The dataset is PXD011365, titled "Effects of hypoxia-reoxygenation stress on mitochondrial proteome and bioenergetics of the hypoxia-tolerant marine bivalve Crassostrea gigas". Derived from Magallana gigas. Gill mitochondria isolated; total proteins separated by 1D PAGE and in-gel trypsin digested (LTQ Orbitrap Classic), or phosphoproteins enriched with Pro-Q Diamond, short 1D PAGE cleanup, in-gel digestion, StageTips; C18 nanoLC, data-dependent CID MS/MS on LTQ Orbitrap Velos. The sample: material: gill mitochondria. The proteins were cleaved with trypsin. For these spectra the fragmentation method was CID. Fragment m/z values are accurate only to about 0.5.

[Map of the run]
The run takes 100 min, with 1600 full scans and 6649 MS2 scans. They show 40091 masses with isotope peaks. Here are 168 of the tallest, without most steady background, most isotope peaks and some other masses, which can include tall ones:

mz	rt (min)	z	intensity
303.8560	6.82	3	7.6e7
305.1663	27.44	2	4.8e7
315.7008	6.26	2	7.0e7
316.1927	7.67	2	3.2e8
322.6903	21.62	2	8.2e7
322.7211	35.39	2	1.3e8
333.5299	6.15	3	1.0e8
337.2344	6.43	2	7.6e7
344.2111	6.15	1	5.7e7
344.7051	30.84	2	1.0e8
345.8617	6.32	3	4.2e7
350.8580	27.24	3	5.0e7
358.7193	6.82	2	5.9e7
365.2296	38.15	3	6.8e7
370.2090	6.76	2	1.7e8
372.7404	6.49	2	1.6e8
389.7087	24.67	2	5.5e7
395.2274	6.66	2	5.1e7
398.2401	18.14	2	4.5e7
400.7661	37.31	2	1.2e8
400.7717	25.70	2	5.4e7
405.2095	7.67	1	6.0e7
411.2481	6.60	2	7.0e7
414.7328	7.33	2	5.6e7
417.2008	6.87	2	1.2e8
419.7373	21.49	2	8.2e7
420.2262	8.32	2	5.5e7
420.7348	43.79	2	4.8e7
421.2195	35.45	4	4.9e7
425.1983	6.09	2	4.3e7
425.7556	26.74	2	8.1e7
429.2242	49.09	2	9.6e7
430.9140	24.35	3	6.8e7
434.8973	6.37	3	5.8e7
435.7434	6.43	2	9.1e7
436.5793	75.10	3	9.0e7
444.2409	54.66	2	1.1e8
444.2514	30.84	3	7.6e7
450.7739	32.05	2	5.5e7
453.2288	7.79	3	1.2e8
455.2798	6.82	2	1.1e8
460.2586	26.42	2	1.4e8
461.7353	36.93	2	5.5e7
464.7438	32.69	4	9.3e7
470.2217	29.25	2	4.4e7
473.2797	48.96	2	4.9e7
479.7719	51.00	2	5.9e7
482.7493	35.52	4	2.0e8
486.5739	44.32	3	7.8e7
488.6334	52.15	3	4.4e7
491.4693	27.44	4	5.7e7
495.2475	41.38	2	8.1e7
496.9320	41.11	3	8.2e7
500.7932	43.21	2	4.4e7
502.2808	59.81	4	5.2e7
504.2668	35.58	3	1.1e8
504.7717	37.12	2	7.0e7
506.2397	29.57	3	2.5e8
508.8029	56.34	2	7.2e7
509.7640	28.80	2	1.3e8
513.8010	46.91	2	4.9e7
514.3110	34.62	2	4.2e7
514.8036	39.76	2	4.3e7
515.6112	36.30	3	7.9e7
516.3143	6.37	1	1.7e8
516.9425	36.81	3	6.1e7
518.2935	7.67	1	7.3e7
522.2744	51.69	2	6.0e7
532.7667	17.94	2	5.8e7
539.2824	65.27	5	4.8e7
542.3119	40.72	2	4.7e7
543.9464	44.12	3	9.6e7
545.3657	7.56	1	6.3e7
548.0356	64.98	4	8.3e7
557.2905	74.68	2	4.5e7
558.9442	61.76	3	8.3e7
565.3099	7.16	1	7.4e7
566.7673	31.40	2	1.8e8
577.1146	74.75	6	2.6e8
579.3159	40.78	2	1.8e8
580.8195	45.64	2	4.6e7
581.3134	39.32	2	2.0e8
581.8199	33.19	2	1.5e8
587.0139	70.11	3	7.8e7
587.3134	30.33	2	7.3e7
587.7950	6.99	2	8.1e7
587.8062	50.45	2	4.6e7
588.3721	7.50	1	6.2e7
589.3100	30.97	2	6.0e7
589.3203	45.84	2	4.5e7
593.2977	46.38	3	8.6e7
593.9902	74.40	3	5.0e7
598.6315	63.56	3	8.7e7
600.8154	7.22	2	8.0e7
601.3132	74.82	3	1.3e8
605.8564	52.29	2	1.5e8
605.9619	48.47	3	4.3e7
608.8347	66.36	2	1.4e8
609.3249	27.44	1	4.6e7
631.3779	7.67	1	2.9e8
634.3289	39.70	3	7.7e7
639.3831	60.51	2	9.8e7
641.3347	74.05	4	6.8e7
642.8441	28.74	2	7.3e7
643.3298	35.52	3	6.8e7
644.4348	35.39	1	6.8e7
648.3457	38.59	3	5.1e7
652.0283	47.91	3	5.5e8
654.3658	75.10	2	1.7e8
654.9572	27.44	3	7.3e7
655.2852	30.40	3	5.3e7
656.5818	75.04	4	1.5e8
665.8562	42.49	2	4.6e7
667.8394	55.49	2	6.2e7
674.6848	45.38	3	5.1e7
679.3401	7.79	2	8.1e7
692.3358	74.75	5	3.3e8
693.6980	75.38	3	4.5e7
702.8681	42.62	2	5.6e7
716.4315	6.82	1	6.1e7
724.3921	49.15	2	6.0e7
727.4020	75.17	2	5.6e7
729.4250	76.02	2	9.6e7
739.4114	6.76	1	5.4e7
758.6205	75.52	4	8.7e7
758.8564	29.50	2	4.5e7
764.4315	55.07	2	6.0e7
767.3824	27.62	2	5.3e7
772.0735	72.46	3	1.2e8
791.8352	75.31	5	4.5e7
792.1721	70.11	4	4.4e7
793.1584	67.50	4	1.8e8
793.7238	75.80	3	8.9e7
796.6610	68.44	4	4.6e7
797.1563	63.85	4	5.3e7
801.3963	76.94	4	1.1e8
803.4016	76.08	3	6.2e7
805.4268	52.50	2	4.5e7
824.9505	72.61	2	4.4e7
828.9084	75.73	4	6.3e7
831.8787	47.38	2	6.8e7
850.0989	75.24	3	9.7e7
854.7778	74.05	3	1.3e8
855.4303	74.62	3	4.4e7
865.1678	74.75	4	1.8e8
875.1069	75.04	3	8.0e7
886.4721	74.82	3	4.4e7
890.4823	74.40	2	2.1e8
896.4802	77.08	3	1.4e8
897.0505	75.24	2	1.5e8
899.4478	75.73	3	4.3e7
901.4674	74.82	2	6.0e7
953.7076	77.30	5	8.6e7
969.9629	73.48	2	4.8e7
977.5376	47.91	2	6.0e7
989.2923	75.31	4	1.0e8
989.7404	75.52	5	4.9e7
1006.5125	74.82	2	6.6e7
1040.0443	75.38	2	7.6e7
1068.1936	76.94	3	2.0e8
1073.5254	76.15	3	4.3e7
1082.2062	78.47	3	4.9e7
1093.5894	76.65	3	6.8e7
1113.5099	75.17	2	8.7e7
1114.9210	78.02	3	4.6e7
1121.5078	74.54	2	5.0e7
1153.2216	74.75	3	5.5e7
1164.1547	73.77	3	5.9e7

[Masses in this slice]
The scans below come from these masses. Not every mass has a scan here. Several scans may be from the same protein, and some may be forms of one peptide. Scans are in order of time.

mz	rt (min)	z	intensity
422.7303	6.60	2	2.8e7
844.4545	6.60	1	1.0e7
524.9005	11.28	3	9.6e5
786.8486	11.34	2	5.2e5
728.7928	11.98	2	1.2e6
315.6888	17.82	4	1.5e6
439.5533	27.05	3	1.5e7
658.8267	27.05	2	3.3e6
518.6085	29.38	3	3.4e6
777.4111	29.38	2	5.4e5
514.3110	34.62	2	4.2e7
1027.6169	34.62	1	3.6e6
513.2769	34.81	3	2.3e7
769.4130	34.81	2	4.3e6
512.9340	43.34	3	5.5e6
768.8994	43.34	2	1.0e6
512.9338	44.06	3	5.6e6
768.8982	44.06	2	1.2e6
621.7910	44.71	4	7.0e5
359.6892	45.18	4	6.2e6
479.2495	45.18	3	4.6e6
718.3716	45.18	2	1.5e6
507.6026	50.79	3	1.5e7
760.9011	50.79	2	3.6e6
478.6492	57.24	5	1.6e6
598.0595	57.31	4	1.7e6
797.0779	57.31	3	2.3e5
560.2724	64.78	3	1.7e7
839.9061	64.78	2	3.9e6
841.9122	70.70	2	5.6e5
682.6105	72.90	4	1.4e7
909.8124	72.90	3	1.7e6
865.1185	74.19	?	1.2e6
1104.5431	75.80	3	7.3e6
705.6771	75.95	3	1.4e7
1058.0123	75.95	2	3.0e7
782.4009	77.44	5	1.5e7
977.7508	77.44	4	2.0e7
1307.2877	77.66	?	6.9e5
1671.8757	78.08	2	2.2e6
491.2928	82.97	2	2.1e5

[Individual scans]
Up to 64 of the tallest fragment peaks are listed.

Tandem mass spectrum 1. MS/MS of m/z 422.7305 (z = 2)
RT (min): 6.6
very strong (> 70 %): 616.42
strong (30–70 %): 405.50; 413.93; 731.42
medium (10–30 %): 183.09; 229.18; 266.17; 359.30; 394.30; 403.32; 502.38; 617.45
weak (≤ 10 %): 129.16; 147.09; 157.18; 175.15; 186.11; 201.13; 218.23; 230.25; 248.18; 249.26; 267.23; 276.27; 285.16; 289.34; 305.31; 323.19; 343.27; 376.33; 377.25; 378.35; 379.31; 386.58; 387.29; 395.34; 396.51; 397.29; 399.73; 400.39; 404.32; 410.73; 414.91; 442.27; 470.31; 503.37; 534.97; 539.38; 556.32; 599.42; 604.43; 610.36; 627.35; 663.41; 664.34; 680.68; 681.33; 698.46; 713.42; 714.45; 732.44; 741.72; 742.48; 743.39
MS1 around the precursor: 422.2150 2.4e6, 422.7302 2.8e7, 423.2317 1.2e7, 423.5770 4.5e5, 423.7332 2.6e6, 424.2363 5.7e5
Assigned peaks:
147.09: y1
218.23: y2
289.34: y3
403.32: y4
502.38: y5
616.42: y6
731.42: y7
229.18: b2
343.27: b3
442.27: b4
627.35: b6
698.46: b7
129.16: y1-H2O
713.42: y7-H2O
714.45: y7-NH3
610.36: b6-NH3
681.33: b7-NH3
201.13: a2 or y2-NH3
413.93: parent-H2O++
503.37: y5 isotope
617.45: y6 isotope
732.44: y7 isotope
Ranked matches:
* IDNVNAAK [firm]

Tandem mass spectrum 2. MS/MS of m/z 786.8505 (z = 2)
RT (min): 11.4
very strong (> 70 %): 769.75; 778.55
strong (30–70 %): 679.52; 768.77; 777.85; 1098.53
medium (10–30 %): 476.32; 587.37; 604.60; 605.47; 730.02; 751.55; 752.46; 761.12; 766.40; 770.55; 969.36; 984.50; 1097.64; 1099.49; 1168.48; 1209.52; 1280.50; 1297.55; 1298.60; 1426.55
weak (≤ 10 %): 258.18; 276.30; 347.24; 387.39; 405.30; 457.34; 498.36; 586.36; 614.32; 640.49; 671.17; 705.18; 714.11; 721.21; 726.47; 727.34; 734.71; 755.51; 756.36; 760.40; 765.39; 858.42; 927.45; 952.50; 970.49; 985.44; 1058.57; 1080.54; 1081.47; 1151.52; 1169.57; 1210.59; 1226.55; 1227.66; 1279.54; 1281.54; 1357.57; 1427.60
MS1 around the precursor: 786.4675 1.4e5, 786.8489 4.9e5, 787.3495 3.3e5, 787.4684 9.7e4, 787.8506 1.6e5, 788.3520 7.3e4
Assigned peaks:
276.30: y2
405.30: y3
476.32: y4
927.45: y7
984.50: y8
1098.53: y9
1226.55: y10
1357.57: y11
679.52: y11++
730.02: y12++
347.24: b3
969.36: b8
1097.64: b9
1168.48: b10
1297.55: b11
1426.55: b12
258.18: y2-H2O
586.36: y5-H2O
587.37: y5-NH3
1209.52: y10-NH3
457.34: b4-H2O
765.39: b7-H2O
766.40: b7-NH3
952.50: b8-NH3
1151.52: b10-NH3
1279.54: b11-H2O
1280.50: b11-NH3
1080.54: b9-NH3 or y9-H2O
777.85: parent-H2O++
970.49: b8 isotope
985.44: y8 isotope
1099.49: y9 isotope
1169.57: b10 isotope
1210.59: y10-NH3 isotope
1227.66: y10 isotope
1281.54: b11-NH3 isotope
1298.60: b11 isotope
1427.60: b12 isotope
Ranked matches:
* NTMQNGHWQAEEK [firm]

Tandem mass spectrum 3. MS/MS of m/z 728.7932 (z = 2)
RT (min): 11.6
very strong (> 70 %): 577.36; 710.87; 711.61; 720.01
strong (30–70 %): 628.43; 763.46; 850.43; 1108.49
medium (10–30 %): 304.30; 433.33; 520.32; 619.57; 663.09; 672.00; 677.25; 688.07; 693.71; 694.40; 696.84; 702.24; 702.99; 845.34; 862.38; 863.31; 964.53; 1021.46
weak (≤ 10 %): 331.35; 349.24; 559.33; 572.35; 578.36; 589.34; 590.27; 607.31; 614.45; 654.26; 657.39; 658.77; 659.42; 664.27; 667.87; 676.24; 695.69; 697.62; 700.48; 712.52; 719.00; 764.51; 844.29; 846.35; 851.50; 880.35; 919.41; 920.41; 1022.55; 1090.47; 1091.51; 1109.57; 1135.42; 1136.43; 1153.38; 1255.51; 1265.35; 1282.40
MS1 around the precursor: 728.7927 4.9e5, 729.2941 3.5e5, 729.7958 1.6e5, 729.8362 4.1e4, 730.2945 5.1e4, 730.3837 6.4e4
Assigned peaks:
304.30: y2
433.33: y3
520.32: y4
577.36: y5
763.46: y6
850.43: y7
964.53: y8
1021.46: y9
1108.49: y10
1255.51: y11
628.43: y11++
672.00: y12++
349.24: b3
607.31: b6
694.40: b7
880.35: b8
1153.38: b11
559.33: y5-H2O
1090.47: y10-H2O
1091.51: y10-NH3
619.57: y11-H2O++
663.09: y12-H2O++
331.35: b3-H2O
589.34: b6-H2O
590.27: b6-NH3
677.25: b7-NH3
862.38: b8-H2O
863.31: b8-NH3
919.41: b9-H2O
920.41: b9-NH3
1135.42: b11-H2O
1136.43: b11-NH3
720.01: parent-H2O++
578.36: y5 isotope
764.51: y6 isotope
851.50: y7 isotope
1022.55: y9 isotope
1109.57: y10 isotope
Ranked matches:
* NSM(+15.99)SGNSWGSEER [firm]

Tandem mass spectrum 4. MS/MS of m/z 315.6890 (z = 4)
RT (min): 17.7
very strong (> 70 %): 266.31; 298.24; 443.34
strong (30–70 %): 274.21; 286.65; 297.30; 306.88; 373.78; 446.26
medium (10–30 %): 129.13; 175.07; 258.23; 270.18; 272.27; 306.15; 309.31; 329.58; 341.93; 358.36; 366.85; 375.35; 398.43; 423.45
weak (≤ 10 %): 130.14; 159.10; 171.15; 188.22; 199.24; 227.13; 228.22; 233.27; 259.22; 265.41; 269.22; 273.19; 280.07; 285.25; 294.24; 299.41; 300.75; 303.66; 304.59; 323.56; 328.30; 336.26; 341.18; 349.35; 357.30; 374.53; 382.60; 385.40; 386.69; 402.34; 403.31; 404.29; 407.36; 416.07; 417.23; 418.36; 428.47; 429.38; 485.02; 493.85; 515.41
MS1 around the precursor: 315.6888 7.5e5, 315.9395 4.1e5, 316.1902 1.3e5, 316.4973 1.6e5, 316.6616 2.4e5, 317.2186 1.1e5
Assigned peaks: no assignments
Ranked matches: unknown

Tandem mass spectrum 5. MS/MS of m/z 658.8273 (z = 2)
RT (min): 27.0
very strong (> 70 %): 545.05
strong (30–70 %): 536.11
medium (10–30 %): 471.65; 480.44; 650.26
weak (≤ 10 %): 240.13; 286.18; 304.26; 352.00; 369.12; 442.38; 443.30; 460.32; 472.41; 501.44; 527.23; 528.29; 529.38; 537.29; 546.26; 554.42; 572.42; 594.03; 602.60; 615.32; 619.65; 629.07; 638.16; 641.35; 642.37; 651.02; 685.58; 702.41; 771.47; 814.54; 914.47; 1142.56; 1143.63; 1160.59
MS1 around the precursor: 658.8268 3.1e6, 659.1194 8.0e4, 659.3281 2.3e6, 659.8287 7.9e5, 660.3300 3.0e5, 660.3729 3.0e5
Assigned peaks:
304.26: y2
460.32: y3
702.41: y5
352.00: y5++
480.44: y7++
545.05: y8++
615.32: b5
1142.56: b9
286.18: y2-H2O
443.30: y3-NH3
572.42: y4-NH3
685.58: y5-NH3
814.54: y6-NH3
536.11: y8-H2O++
471.65: y7-H2O++ or y7-NH3++
1143.63: b9 isotope
Ranked matches:
* LDEQEIERER [firm]

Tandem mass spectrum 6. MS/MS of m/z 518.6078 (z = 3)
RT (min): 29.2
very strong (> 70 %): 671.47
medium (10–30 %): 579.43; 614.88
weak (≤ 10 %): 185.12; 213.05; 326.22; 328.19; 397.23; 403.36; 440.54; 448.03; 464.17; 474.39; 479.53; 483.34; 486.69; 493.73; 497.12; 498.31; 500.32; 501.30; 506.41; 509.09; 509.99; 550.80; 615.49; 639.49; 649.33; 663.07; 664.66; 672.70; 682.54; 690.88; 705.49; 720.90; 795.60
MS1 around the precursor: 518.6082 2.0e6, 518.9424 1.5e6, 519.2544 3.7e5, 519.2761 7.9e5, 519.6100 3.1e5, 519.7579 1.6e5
Assigned peaks:
486.69: y8++
579.43: y11++
614.88: y12++
671.47: y13++
213.05: b2
506.41: y9-H2O++
493.73: b11-H2O++
185.12: a2
Ranked matches:
* IVLAGAGGIDHQQM(+15.99)K [firm]

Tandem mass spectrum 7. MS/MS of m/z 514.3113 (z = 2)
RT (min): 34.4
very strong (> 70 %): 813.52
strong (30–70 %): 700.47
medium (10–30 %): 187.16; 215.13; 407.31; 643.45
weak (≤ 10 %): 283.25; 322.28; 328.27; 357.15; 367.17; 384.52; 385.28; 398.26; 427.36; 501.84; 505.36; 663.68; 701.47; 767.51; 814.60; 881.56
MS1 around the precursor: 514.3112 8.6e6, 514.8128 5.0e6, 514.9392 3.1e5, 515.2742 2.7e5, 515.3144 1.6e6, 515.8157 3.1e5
Assigned peaks:
643.45: y6
322.28: y6++
700.47: y7
813.52: y8
407.31: y8++
215.13: b2
328.27: b3
385.28: b4
881.56: b9
427.36: y4-H2O
367.17: b4-H2O
187.16: a2
505.36: parent-H2O++
701.47: y7 isotope
814.60: y8 isotope
Ranked matches:
* TILGPTANIK [good]

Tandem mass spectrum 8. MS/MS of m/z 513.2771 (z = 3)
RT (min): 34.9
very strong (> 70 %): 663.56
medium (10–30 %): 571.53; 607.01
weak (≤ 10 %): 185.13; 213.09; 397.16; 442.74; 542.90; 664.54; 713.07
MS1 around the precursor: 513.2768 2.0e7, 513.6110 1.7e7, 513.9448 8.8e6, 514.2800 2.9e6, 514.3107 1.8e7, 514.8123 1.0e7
Compared with scan 6, the neutral mass is about 15.99 Da lighter. Shared peaks include scan 6's b2. Shifted by that mass, divided by the ion's charge: that scan's y11++ to 571.53, y12++ to 607.01, y13++ to 663.56.
Assigned peaks:
571.53: y11++
607.01: y12++
663.56: y13++
713.07: y14++
213.09: b2
185.13: a2
Ranked matches:
* IVLAGAGGIDHQQMK [good]

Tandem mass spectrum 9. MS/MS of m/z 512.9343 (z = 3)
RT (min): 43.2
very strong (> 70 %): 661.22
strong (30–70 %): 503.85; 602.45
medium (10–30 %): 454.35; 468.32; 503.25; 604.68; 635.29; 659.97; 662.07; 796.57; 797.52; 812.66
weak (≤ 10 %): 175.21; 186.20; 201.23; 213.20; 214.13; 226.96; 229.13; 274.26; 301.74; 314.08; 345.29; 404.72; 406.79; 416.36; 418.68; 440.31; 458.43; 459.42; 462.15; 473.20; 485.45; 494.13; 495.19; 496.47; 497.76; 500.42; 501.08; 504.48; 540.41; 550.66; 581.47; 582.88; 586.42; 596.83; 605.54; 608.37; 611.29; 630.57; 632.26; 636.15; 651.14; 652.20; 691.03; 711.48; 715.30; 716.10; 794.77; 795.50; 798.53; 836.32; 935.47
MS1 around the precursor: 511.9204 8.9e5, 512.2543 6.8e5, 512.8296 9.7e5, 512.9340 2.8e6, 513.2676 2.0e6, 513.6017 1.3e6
Assigned peaks:
175.21: y1
274.26: y2
345.29: y3
458.43: y4
602.45: y6
586.42: y12++
659.97: y13++
608.37: b6
836.32: b8
935.47: b9
468.32: b9++
540.41: b11++
596.83: b12++
796.57: y8-H2O
797.52: y8-NH3
798.53: y8-NH3 isotope
Ranked matches:
* SMM(+15.99)GGKDLVSGLAVR [good]
* SM(+15.99)MGGKDLVSGLAVR [speculative]
The site of the modification is ambiguous.

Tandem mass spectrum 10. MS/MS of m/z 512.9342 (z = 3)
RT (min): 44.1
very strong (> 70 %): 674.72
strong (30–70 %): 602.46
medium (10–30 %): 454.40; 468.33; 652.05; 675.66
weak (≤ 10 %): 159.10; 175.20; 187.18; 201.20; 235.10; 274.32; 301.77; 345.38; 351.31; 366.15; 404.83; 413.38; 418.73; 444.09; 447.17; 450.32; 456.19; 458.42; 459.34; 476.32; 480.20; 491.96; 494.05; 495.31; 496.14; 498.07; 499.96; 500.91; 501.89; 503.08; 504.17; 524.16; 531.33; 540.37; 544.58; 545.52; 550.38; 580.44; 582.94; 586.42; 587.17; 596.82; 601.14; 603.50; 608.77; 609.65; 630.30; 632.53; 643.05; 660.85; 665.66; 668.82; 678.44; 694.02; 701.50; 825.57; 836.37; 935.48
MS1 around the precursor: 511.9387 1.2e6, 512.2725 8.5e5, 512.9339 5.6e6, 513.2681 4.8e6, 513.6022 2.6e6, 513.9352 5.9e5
The same precursor as scan 9. A modification may sit on another residue here, which would move the fragments between the two sites. Shared peaks include scan 9's b11++, b12++, y1, y2, y3, y4, y6 and y12++.
Assigned peaks:
175.20: y1
274.32: y2
345.38: y3
458.42: y4
602.46: y6
701.50: y7
586.42: y12++
652.05: y13++
235.10: b2
366.15: b3
480.20: b5
836.37: b8
418.73: b8++
935.48: b9
468.33: b9++
540.37: b11++
596.82: b12++
632.53: b13++
603.50: y6 isotope
Ranked matches:
* SM(+15.99)MGGKDLVSGLAVR [good]

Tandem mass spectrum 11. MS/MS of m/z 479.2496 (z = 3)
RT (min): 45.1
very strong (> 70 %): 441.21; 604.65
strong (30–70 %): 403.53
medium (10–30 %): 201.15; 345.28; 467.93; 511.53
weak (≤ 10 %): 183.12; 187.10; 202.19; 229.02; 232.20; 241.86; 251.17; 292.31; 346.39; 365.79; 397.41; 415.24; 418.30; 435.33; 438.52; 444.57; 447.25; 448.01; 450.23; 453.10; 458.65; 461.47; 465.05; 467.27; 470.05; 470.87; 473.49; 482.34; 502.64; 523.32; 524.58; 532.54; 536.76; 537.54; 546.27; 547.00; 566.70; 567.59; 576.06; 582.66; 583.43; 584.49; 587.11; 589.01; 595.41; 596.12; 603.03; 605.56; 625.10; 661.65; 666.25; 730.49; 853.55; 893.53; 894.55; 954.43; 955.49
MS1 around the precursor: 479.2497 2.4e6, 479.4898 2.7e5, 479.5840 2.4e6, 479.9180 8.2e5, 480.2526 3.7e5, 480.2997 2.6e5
Assigned peaks:
232.20: y2
345.28: y3
241.86: y4++
583.43: y5
292.31: y5++
730.49: y6
893.53: y7
447.25: y7++
511.53: y8++
576.06: y9++
604.65: y10++
403.53: y10+++
441.21: y11+++
229.02: b2
954.43: b8
546.27: b9++
603.03: b10++
595.41: y10-H2O++
201.15: a2
584.49: y5 isotope
894.55: y7 isotope
955.49: b8 isotope
Ranked matches:
* DLGEKYFTHLGR [firm]

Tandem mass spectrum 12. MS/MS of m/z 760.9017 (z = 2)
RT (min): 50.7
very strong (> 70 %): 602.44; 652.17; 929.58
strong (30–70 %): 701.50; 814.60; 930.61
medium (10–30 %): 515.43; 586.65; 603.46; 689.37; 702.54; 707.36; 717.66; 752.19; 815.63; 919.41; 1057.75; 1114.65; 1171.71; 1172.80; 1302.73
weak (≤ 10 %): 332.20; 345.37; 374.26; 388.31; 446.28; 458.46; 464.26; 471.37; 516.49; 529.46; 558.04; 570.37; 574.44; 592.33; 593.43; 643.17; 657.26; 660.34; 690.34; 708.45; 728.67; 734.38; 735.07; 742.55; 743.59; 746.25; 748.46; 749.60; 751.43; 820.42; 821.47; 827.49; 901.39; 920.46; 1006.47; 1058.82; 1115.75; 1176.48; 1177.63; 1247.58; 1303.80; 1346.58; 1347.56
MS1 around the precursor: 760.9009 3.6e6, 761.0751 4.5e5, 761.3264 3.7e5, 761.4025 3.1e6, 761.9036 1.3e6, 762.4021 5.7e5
Relative to scan 10, the neutral mass is about 15.99 Da lighter. Shared peaks include scan 10's y3, y4, y6, y7, y12++ and y13++. Moved by the same mass: scan 10's b5 to 464.26, b8 to 820.42, b9 to 919.41.
Assigned peaks:
345.37: y3
458.46: y4
515.43: y5
602.44: y6
701.50: y7
814.60: y8
929.58: y9
1057.75: y10
529.46: y10++
1114.65: y11
558.04: y11++
1171.71: y12
586.65: y12++
1302.73: y13
652.17: y13++
717.66: y14++
464.26: b5
592.33: b6
707.36: b7
820.42: b8
919.41: b9
1006.47: b10
1176.48: b12
1247.58: b13
332.20: b3-H2O
446.28: b5-H2O
574.44: b6-H2O
689.37: b7-H2O
901.39: b9-H2O
752.19: parent-H2O++
516.49: y5 isotope
593.43: b6 isotope
603.46: y6 isotope
702.54: y7 isotope
708.45: b7 isotope
815.63: y8 isotope
821.47: b8 isotope
920.46: b9 isotope
930.61: y9 isotope
1058.82: y10 isotope
1115.75: y11 isotope
1172.80: y12 isotope
1177.63: b12 isotope
1303.80: y13 isotope
Ranked matches:
* SMMGGKDLVSGLAVR [firm]

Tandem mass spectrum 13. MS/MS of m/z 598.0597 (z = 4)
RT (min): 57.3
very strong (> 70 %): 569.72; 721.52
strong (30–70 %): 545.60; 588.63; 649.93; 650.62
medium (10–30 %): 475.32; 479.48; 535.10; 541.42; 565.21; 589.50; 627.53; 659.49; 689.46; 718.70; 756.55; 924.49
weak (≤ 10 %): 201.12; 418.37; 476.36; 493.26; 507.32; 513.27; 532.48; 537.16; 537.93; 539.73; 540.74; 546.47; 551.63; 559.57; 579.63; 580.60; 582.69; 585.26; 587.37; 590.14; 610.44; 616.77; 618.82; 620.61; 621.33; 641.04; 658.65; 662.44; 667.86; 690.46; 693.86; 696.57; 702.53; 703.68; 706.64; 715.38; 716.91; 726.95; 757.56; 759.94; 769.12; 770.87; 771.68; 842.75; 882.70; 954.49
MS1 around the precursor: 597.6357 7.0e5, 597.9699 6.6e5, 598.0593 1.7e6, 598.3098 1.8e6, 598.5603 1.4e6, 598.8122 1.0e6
Relative to scan 11, this peptide measures about 953.48 Da heavier. Moved by the same mass, divided by the ion's charge: that scan's y4++ to 718.70 (y12++ here), y5++ to 769.12 (y13++ here), y10+++ to 721.52 (y18+++ here).
Assigned peaks:
627.53: y5
756.55: y6
565.21: y9++
649.93: y11++
718.70: y12++
479.48: y12+++
769.12: y13++
842.75: y14++
659.49: y16+++
721.52: y18+++
545.60: b14+++
588.63: b15+++
689.46: b6-NH3
690.46: b6-NH3 isotope
757.56: y6 isotope
Ranked matches:
* DLGEKYFTHLGRTDEPLLER [firm]

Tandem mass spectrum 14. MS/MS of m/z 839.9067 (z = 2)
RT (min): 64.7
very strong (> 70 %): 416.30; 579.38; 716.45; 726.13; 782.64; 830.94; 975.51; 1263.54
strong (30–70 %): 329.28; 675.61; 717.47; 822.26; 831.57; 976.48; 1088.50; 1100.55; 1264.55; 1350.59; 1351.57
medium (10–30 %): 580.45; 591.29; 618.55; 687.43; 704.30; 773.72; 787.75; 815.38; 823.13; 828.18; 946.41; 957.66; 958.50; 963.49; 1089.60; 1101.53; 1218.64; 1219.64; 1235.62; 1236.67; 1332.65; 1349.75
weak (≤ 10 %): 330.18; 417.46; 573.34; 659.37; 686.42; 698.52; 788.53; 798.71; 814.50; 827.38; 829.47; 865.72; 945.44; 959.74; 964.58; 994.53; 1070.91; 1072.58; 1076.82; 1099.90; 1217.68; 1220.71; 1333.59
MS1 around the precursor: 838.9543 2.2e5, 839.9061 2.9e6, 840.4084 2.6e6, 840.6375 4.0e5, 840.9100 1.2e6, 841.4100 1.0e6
Assigned peaks:
329.28: y3
416.30: y4
579.38: y5
716.45: y6
975.51: y8
1088.50: y9
1235.62: y10
618.55: y10++
1349.75: y11
675.61: y11++
726.13: y12++
782.64: y13++
591.29: b5
704.30: b6
963.49: b8
1100.55: b9
1263.54: b10
1350.59: b11
829.47: y7-H2O
958.50: y8-NH3
1217.68: y10-H2O
1218.64: y10-NH3
573.34: b5-H2O
686.42: b6-H2O
687.43: b6-NH3
814.50: b7-H2O
815.38: b7-NH3
945.44: b8-H2O
946.41: b8-NH3
1072.58: a9
1332.65: b11-H2O or y11-NH3
830.94: parent-H2O++
417.46: y4 isotope
580.45: y5 isotope
717.47: y6 isotope
964.58: b8 isotope
976.48: y8 isotope
1089.60: y9 isotope
1101.53: b9 isotope
1236.67: y10 isotope
1264.55: b10 isotope
1351.57: b11 isotope
Ranked matches:
* DLTNFIQMHYSPGR [firm]

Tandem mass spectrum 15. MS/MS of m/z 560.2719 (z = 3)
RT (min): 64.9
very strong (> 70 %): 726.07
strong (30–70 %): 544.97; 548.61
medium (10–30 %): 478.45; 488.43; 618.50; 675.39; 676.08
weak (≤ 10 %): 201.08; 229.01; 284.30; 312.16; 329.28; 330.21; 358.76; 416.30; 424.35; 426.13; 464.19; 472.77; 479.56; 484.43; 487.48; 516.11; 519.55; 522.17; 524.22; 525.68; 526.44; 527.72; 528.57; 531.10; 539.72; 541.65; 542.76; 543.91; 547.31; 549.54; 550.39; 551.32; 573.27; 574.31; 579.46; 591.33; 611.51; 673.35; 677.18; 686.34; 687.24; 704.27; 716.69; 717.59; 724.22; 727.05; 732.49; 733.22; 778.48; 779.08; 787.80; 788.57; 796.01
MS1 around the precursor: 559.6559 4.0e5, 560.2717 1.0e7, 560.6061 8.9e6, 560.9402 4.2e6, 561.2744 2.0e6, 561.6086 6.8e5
The same neutral mass as scan 14, in a different charge state and at about the same time. Shared peaks include that scan's b5, b6, y5, y10++, y11++ and y12++.
Assigned peaks:
579.46: y5
424.35: y7++
488.43: y8++
544.97: y9++
618.50: y10++
675.39: y11++
726.07: y12++
484.43: y12+++
229.01: b2
330.21: b3
591.33: b5
704.27: b6
676.08: b11++
478.45: y12-H2O+++
573.27: b5-H2O
686.34: b6-H2O
201.08: a2
Ranked matches:
* DLTNFIQMHYSPGR [firm]

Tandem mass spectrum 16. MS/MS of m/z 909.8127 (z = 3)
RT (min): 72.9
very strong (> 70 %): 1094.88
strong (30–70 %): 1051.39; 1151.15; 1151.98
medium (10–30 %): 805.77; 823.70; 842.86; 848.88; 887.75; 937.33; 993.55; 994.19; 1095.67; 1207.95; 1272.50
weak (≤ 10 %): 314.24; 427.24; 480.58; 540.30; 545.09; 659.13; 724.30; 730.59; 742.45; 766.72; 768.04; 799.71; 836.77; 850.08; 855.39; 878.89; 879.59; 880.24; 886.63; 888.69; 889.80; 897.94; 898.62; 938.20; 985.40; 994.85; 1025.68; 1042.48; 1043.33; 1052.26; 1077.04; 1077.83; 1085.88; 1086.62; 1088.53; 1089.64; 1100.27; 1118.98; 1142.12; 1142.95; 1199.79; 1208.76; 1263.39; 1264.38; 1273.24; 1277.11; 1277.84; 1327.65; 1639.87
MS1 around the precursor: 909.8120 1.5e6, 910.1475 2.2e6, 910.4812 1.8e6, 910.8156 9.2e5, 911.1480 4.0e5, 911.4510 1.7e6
Assigned peaks:
1088.53: y8
766.72: y12++
823.70: y13++
887.75: y14++
937.33: y15++
993.55: y16++
1051.39: y17++
1094.88: y18++
1151.15: y19++
1207.95: y20++
805.77: y20+++
1272.50: y21++
848.88: y21+++
314.24: b3
427.24: b4
540.30: b5
742.45: b7
855.39: b8
1639.87: b15
1142.12: y19-H2O++
842.86: y21-H2O+++ or y21-NH3+++
878.89: y14-NH3++ or y14-H2O++
1085.88: y18-H2O++ or y18-NH3++
1089.64: y8 isotope
Ranked matches:
* AIEILSDIVQNSKLDEQEIERER [firm]

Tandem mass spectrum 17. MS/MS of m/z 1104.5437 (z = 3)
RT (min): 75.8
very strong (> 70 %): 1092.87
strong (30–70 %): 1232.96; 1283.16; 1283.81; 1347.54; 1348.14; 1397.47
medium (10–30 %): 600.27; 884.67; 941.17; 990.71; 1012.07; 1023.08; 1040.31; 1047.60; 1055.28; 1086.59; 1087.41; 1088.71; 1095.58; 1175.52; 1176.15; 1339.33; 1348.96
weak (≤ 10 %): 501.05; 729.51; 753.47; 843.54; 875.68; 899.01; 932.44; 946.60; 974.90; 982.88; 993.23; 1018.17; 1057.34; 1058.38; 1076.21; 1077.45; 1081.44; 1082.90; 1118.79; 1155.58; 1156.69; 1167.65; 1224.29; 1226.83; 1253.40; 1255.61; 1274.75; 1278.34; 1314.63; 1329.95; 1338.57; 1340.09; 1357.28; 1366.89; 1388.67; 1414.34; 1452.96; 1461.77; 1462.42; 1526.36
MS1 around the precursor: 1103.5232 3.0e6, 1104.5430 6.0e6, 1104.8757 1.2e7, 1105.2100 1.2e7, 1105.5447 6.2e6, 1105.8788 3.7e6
Assigned peaks:
600.27: y6
946.60: y9
1047.60: y10
1255.61: y12
753.47: y14++
884.67: y16++
941.17: y17++
990.71: y18++
1055.28: y19++
1232.96: y22++
1283.16: y23++
1348.14: y24++
1397.47: y25++
1461.77: y26++
1526.36: y27++
1018.17: y27+++
1314.63: b11-H2O
1088.71: b18-H2O++
1175.52: y21++ or a10
Ranked matches:
* EMEEVETNLQEVIFDHLHATAFQGTPLGR [firm]

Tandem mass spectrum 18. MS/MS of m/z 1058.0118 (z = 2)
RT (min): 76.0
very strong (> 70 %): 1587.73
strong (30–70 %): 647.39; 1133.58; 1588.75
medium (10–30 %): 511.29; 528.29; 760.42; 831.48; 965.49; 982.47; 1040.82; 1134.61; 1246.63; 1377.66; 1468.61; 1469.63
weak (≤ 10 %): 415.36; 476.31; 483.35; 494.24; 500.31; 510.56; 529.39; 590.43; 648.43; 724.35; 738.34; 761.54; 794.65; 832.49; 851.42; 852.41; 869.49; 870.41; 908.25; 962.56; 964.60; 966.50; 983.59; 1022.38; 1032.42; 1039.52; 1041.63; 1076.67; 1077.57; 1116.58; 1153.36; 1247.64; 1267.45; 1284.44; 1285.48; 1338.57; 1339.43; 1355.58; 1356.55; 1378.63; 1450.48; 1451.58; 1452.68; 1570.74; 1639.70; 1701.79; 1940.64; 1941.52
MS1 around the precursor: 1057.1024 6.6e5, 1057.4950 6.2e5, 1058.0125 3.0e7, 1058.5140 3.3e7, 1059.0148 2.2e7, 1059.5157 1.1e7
Assigned peaks:
476.31: y3
590.43: y4
647.39: y5
760.42: y6
831.48: y7
962.56: y8
1076.67: y9
1133.58: y10
1246.63: y11
1377.66: y12
1587.73: y14
794.65: y14++
528.29: b5
738.34: b7
869.49: b8
982.47: b9
1039.52: b10
1355.58: b13
1468.61: b14
1639.70: b16
1116.58: y10-NH3
1570.74: y14-NH3
511.29: b5-NH3
851.42: b8-H2O
852.41: b8-NH3
964.60: b9-H2O
1338.57: b13-NH3
500.31: a5
965.49: b9-NH3 or y17++
529.39: b5 isotope
648.43: y5 isotope
761.54: y6 isotope
832.49: y7 isotope
870.41: b8 isotope
983.59: b9 isotope
1077.57: y9 isotope
1134.61: y10 isotope
1247.64: y11 isotope
1339.43: b13-NH3 isotope
1356.55: b13 isotope
1378.63: y12 isotope
1469.63: b14 isotope
1588.75: y14 isotope
Ranked matches:
* NADNIPLMIGNMAIGNWDR [firm]

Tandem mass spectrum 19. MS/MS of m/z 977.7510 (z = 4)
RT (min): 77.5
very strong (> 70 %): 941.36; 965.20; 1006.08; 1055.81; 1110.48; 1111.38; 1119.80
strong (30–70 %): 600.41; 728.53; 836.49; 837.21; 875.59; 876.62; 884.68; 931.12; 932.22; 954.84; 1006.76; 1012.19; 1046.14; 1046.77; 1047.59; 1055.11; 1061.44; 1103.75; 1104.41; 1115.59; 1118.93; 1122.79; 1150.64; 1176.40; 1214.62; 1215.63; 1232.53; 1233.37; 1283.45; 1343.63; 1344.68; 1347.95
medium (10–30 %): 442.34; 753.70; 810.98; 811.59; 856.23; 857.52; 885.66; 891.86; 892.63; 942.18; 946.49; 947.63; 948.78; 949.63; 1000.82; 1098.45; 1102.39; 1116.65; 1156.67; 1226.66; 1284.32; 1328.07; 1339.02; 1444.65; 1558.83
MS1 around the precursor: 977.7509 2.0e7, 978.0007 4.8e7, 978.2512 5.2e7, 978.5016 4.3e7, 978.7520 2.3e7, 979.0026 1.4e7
Against scan 17, the neutral mass is about 596.37 Da heavier. Recurring here: that scan's y6, y9, y14++, y16++, y17++, y19++, y23++ and y24++.
Assigned peaks:
442.34: y4
600.41: y6
728.53: y7
875.59: y8
946.49: y9
753.70: y14++
810.98: y15++
884.68: y16++
941.36: y17++
1055.11: y19++
1283.45: y23++
856.23: y23+++
1347.95: y24++
857.52: b7
1115.59: b9
1214.62: b10
1343.63: b11
1444.65: b12
1558.83: b13
836.49: b14++
965.20: b16++
931.12: b23+++
954.84: b24+++
1103.75: b28+++
1122.79: b29+++
1118.93: y20++ or y11
1156.67: b30+++ or y30+++
876.62: y8 isotope
947.63: y9 isotope
1116.65: b9 isotope
1215.63: b10 isotope
1344.68: b11 isotope
Ranked matches:
* DVILREMEEVETNLQEVIFDHLHATAFQGTPLGR [firm]

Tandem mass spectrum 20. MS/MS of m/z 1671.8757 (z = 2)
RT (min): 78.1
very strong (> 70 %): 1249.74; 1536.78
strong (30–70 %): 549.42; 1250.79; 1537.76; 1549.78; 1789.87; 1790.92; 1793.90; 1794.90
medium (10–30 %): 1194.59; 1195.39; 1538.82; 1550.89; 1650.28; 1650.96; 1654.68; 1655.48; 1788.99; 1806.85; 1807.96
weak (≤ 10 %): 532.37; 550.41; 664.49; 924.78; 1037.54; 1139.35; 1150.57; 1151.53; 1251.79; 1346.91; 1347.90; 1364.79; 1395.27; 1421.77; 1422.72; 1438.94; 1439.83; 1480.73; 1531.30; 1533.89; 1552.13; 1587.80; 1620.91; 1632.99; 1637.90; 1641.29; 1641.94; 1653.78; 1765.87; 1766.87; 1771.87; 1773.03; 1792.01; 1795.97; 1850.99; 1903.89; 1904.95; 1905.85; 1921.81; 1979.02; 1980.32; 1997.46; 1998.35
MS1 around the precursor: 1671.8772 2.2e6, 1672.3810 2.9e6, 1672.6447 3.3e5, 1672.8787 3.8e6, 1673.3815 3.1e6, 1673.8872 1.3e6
Assigned peaks:
549.42: y4
664.49: y5
1037.54: y8
1150.57: y9
1249.74: y10
1364.79: y11
1549.78: y13
1806.85: y15
1921.81: y16
1194.59: y19++
1421.77: b13
1536.78: b14
1793.90: b16
1850.99: b17
1979.02: b18
532.37: y4-NH3
1788.99: y15-H2O
1789.87: y15-NH3
1903.89: y16-H2O
1765.87: a16
550.41: y4 isotope
1151.53: y9 isotope
1250.79: y10 isotope
1422.72: b13 isotope
1537.76: b14 isotope
1550.89: y13 isotope
1790.92: y15-NH3 isotope
1794.90: b16 isotope
1807.96: y15 isotope
Ranked matches:
* VALTGLTVAEYFRDQEGQDVLLFIDNIFR [good]

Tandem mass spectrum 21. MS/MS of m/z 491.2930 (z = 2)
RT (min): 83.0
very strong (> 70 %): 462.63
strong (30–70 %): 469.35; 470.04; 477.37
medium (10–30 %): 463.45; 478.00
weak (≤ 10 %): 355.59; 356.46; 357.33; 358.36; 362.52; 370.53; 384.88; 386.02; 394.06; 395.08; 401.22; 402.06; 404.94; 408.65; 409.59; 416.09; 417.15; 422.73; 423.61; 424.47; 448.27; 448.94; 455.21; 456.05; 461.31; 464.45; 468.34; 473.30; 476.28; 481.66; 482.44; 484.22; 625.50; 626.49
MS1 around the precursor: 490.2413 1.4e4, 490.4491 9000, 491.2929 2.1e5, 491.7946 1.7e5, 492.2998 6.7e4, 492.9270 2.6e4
Assigned peaks: no assignments
Ranked matches: no reliable match

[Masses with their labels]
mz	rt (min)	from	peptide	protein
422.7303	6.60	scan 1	IDNVNAAK	Mitochondrial-processing peptidase subunit beta (A0A8W8LKQ2)
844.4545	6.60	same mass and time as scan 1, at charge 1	IDNVNAAK	Mitochondrial-processing peptidase subunit beta (A0A8W8LKQ2)
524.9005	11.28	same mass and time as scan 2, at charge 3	NTMQNGHWQAEEK	Galectin (A0A8W8LBF2)
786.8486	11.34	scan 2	NTMQNGHWQAEEK	Galectin (A0A8W8LBF2)
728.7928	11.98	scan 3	NSM(+15.99)SGNSWGSEER	a variant or close relative of Galectin (A0A8W8LBF2)
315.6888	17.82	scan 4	not assigned	-
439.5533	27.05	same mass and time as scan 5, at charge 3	LDEQEIERER	Mitochondrial-processing peptidase subunit beta (A0A8W8LKQ2)
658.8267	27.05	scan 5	LDEQEIERER	Mitochondrial-processing peptidase subunit beta (A0A8W8LKQ2)
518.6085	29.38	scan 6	IVLAGAGGIDHQQM(+15.99)K	Mitochondrial-processing peptidase subunit beta (A0A8W8LKQ2)
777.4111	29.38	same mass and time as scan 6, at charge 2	IVLAGAGGIDHQQM(+15.99)K	Mitochondrial-processing peptidase subunit beta (A0A8W8LKQ2)
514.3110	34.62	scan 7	TILGPTANIK	Mitochondrial-processing peptidase subunit beta (A0A8W8LKQ2)
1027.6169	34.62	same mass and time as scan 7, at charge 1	TILGPTANIK	Mitochondrial-processing peptidase subunit beta (A0A8W8LKQ2)
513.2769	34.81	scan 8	IVLAGAGGIDHQQMK	Mitochondrial-processing peptidase subunit beta (A0A8W8LKQ2)
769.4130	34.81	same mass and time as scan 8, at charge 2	IVLAGAGGIDHQQMK	Mitochondrial-processing peptidase subunit beta (A0A8W8LKQ2)
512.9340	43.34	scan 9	SMM(+15.99)GGKDLVSGLAVR (site uncertain)	Mitochondrial-processing peptidase subunit beta (A0A8W8LKQ2)
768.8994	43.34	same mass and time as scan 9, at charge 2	SMM(+15.99)GGKDLVSGLAVR (site uncertain)	Mitochondrial-processing peptidase subunit beta (A0A8W8LKQ2)
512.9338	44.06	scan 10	SM(+15.99)MGGKDLVSGLAVR	Mitochondrial-processing peptidase subunit beta (A0A8W8LKQ2)
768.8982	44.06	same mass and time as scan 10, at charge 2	SM(+15.99)MGGKDLVSGLAVR	Mitochondrial-processing peptidase subunit beta (A0A8W8LKQ2)
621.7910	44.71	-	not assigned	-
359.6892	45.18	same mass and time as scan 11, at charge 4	DLGEKYFTHLGR	Mitochondrial-processing peptidase subunit beta (A0A8W8LKQ2)
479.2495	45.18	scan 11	DLGEKYFTHLGR	Mitochondrial-processing peptidase subunit beta (A0A8W8LKQ2)
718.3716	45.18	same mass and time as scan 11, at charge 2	DLGEKYFTHLGR	Mitochondrial-processing peptidase subunit beta (A0A8W8LKQ2)
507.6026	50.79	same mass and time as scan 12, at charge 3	SMMGGKDLVSGLAVR	Mitochondrial-processing peptidase subunit beta (A0A8W8LKQ2)
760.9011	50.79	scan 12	SMMGGKDLVSGLAVR	Mitochondrial-processing peptidase subunit beta (A0A8W8LKQ2)
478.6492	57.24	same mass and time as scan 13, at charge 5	DLGEKYFTHLGRTDEPLLER	Mitochondrial-processing peptidase subunit beta (A0A8W8LKQ2)
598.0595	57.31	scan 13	DLGEKYFTHLGRTDEPLLER	Mitochondrial-processing peptidase subunit beta (A0A8W8LKQ2)
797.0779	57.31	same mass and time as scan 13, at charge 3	DLGEKYFTHLGRTDEPLLER	Mitochondrial-processing peptidase subunit beta (A0A8W8LKQ2)
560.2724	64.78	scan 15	DLTNFIQMHYSPGR	Mitochondrial-processing peptidase subunit beta (A0A8W8LKQ2)
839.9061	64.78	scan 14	DLTNFIQMHYSPGR	Mitochondrial-processing peptidase subunit beta (A0A8W8LKQ2)
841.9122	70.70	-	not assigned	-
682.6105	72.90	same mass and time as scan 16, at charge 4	AIEILSDIVQNSKLDEQEIERER	Mitochondrial-processing peptidase subunit beta (A0A8W8LKQ2)
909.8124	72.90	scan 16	AIEILSDIVQNSKLDEQEIERER	Mitochondrial-processing peptidase subunit beta (A0A8W8LKQ2)
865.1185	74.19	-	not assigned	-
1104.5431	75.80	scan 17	EMEEVETNLQEVIFDHLHATAFQGTPLGR	Mitochondrial-processing peptidase subunit beta (A0A8W8LKQ2)
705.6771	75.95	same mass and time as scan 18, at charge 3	NADNIPLMIGNMAIGNWDR	Mitochondrial-processing peptidase subunit beta (A0A8W8LKQ2)
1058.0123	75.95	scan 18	NADNIPLMIGNMAIGNWDR	Mitochondrial-processing peptidase subunit beta (A0A8W8LKQ2)
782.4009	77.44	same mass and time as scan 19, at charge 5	DVILREMEEVETNLQEVIFDHLHATAFQGTPLGR	Mitochondrial-processing peptidase subunit beta (A0A8W8LKQ2)
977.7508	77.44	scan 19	DVILREMEEVETNLQEVIFDHLHATAFQGTPLGR	Mitochondrial-processing peptidase subunit beta (A0A8W8LKQ2)
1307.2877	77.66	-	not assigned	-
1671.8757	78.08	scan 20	VALTGLTVAEYFRDQEGQDVLLFIDNIFR	ATP synthase subunit beta (A0A8W8M9U1)
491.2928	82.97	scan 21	not assigned	-

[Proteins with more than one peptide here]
- Scans 1, 5, 6, 7, 8, 9, 10, 11, 12, 13, 14, 15, 16, 17, 18 and 19: 12 peptides of Mitochondrial-processing peptidase subunit beta (A0A8W8LKQ2, Magallana gigas). These scans cover residues 138-204, 210-258, 296-329 and 431-438 of its 478 residues.
- Scans 2 and 3: 2 peptides of Galectin (A0A8W8LBF2, Magallana gigas) or of its close relatives.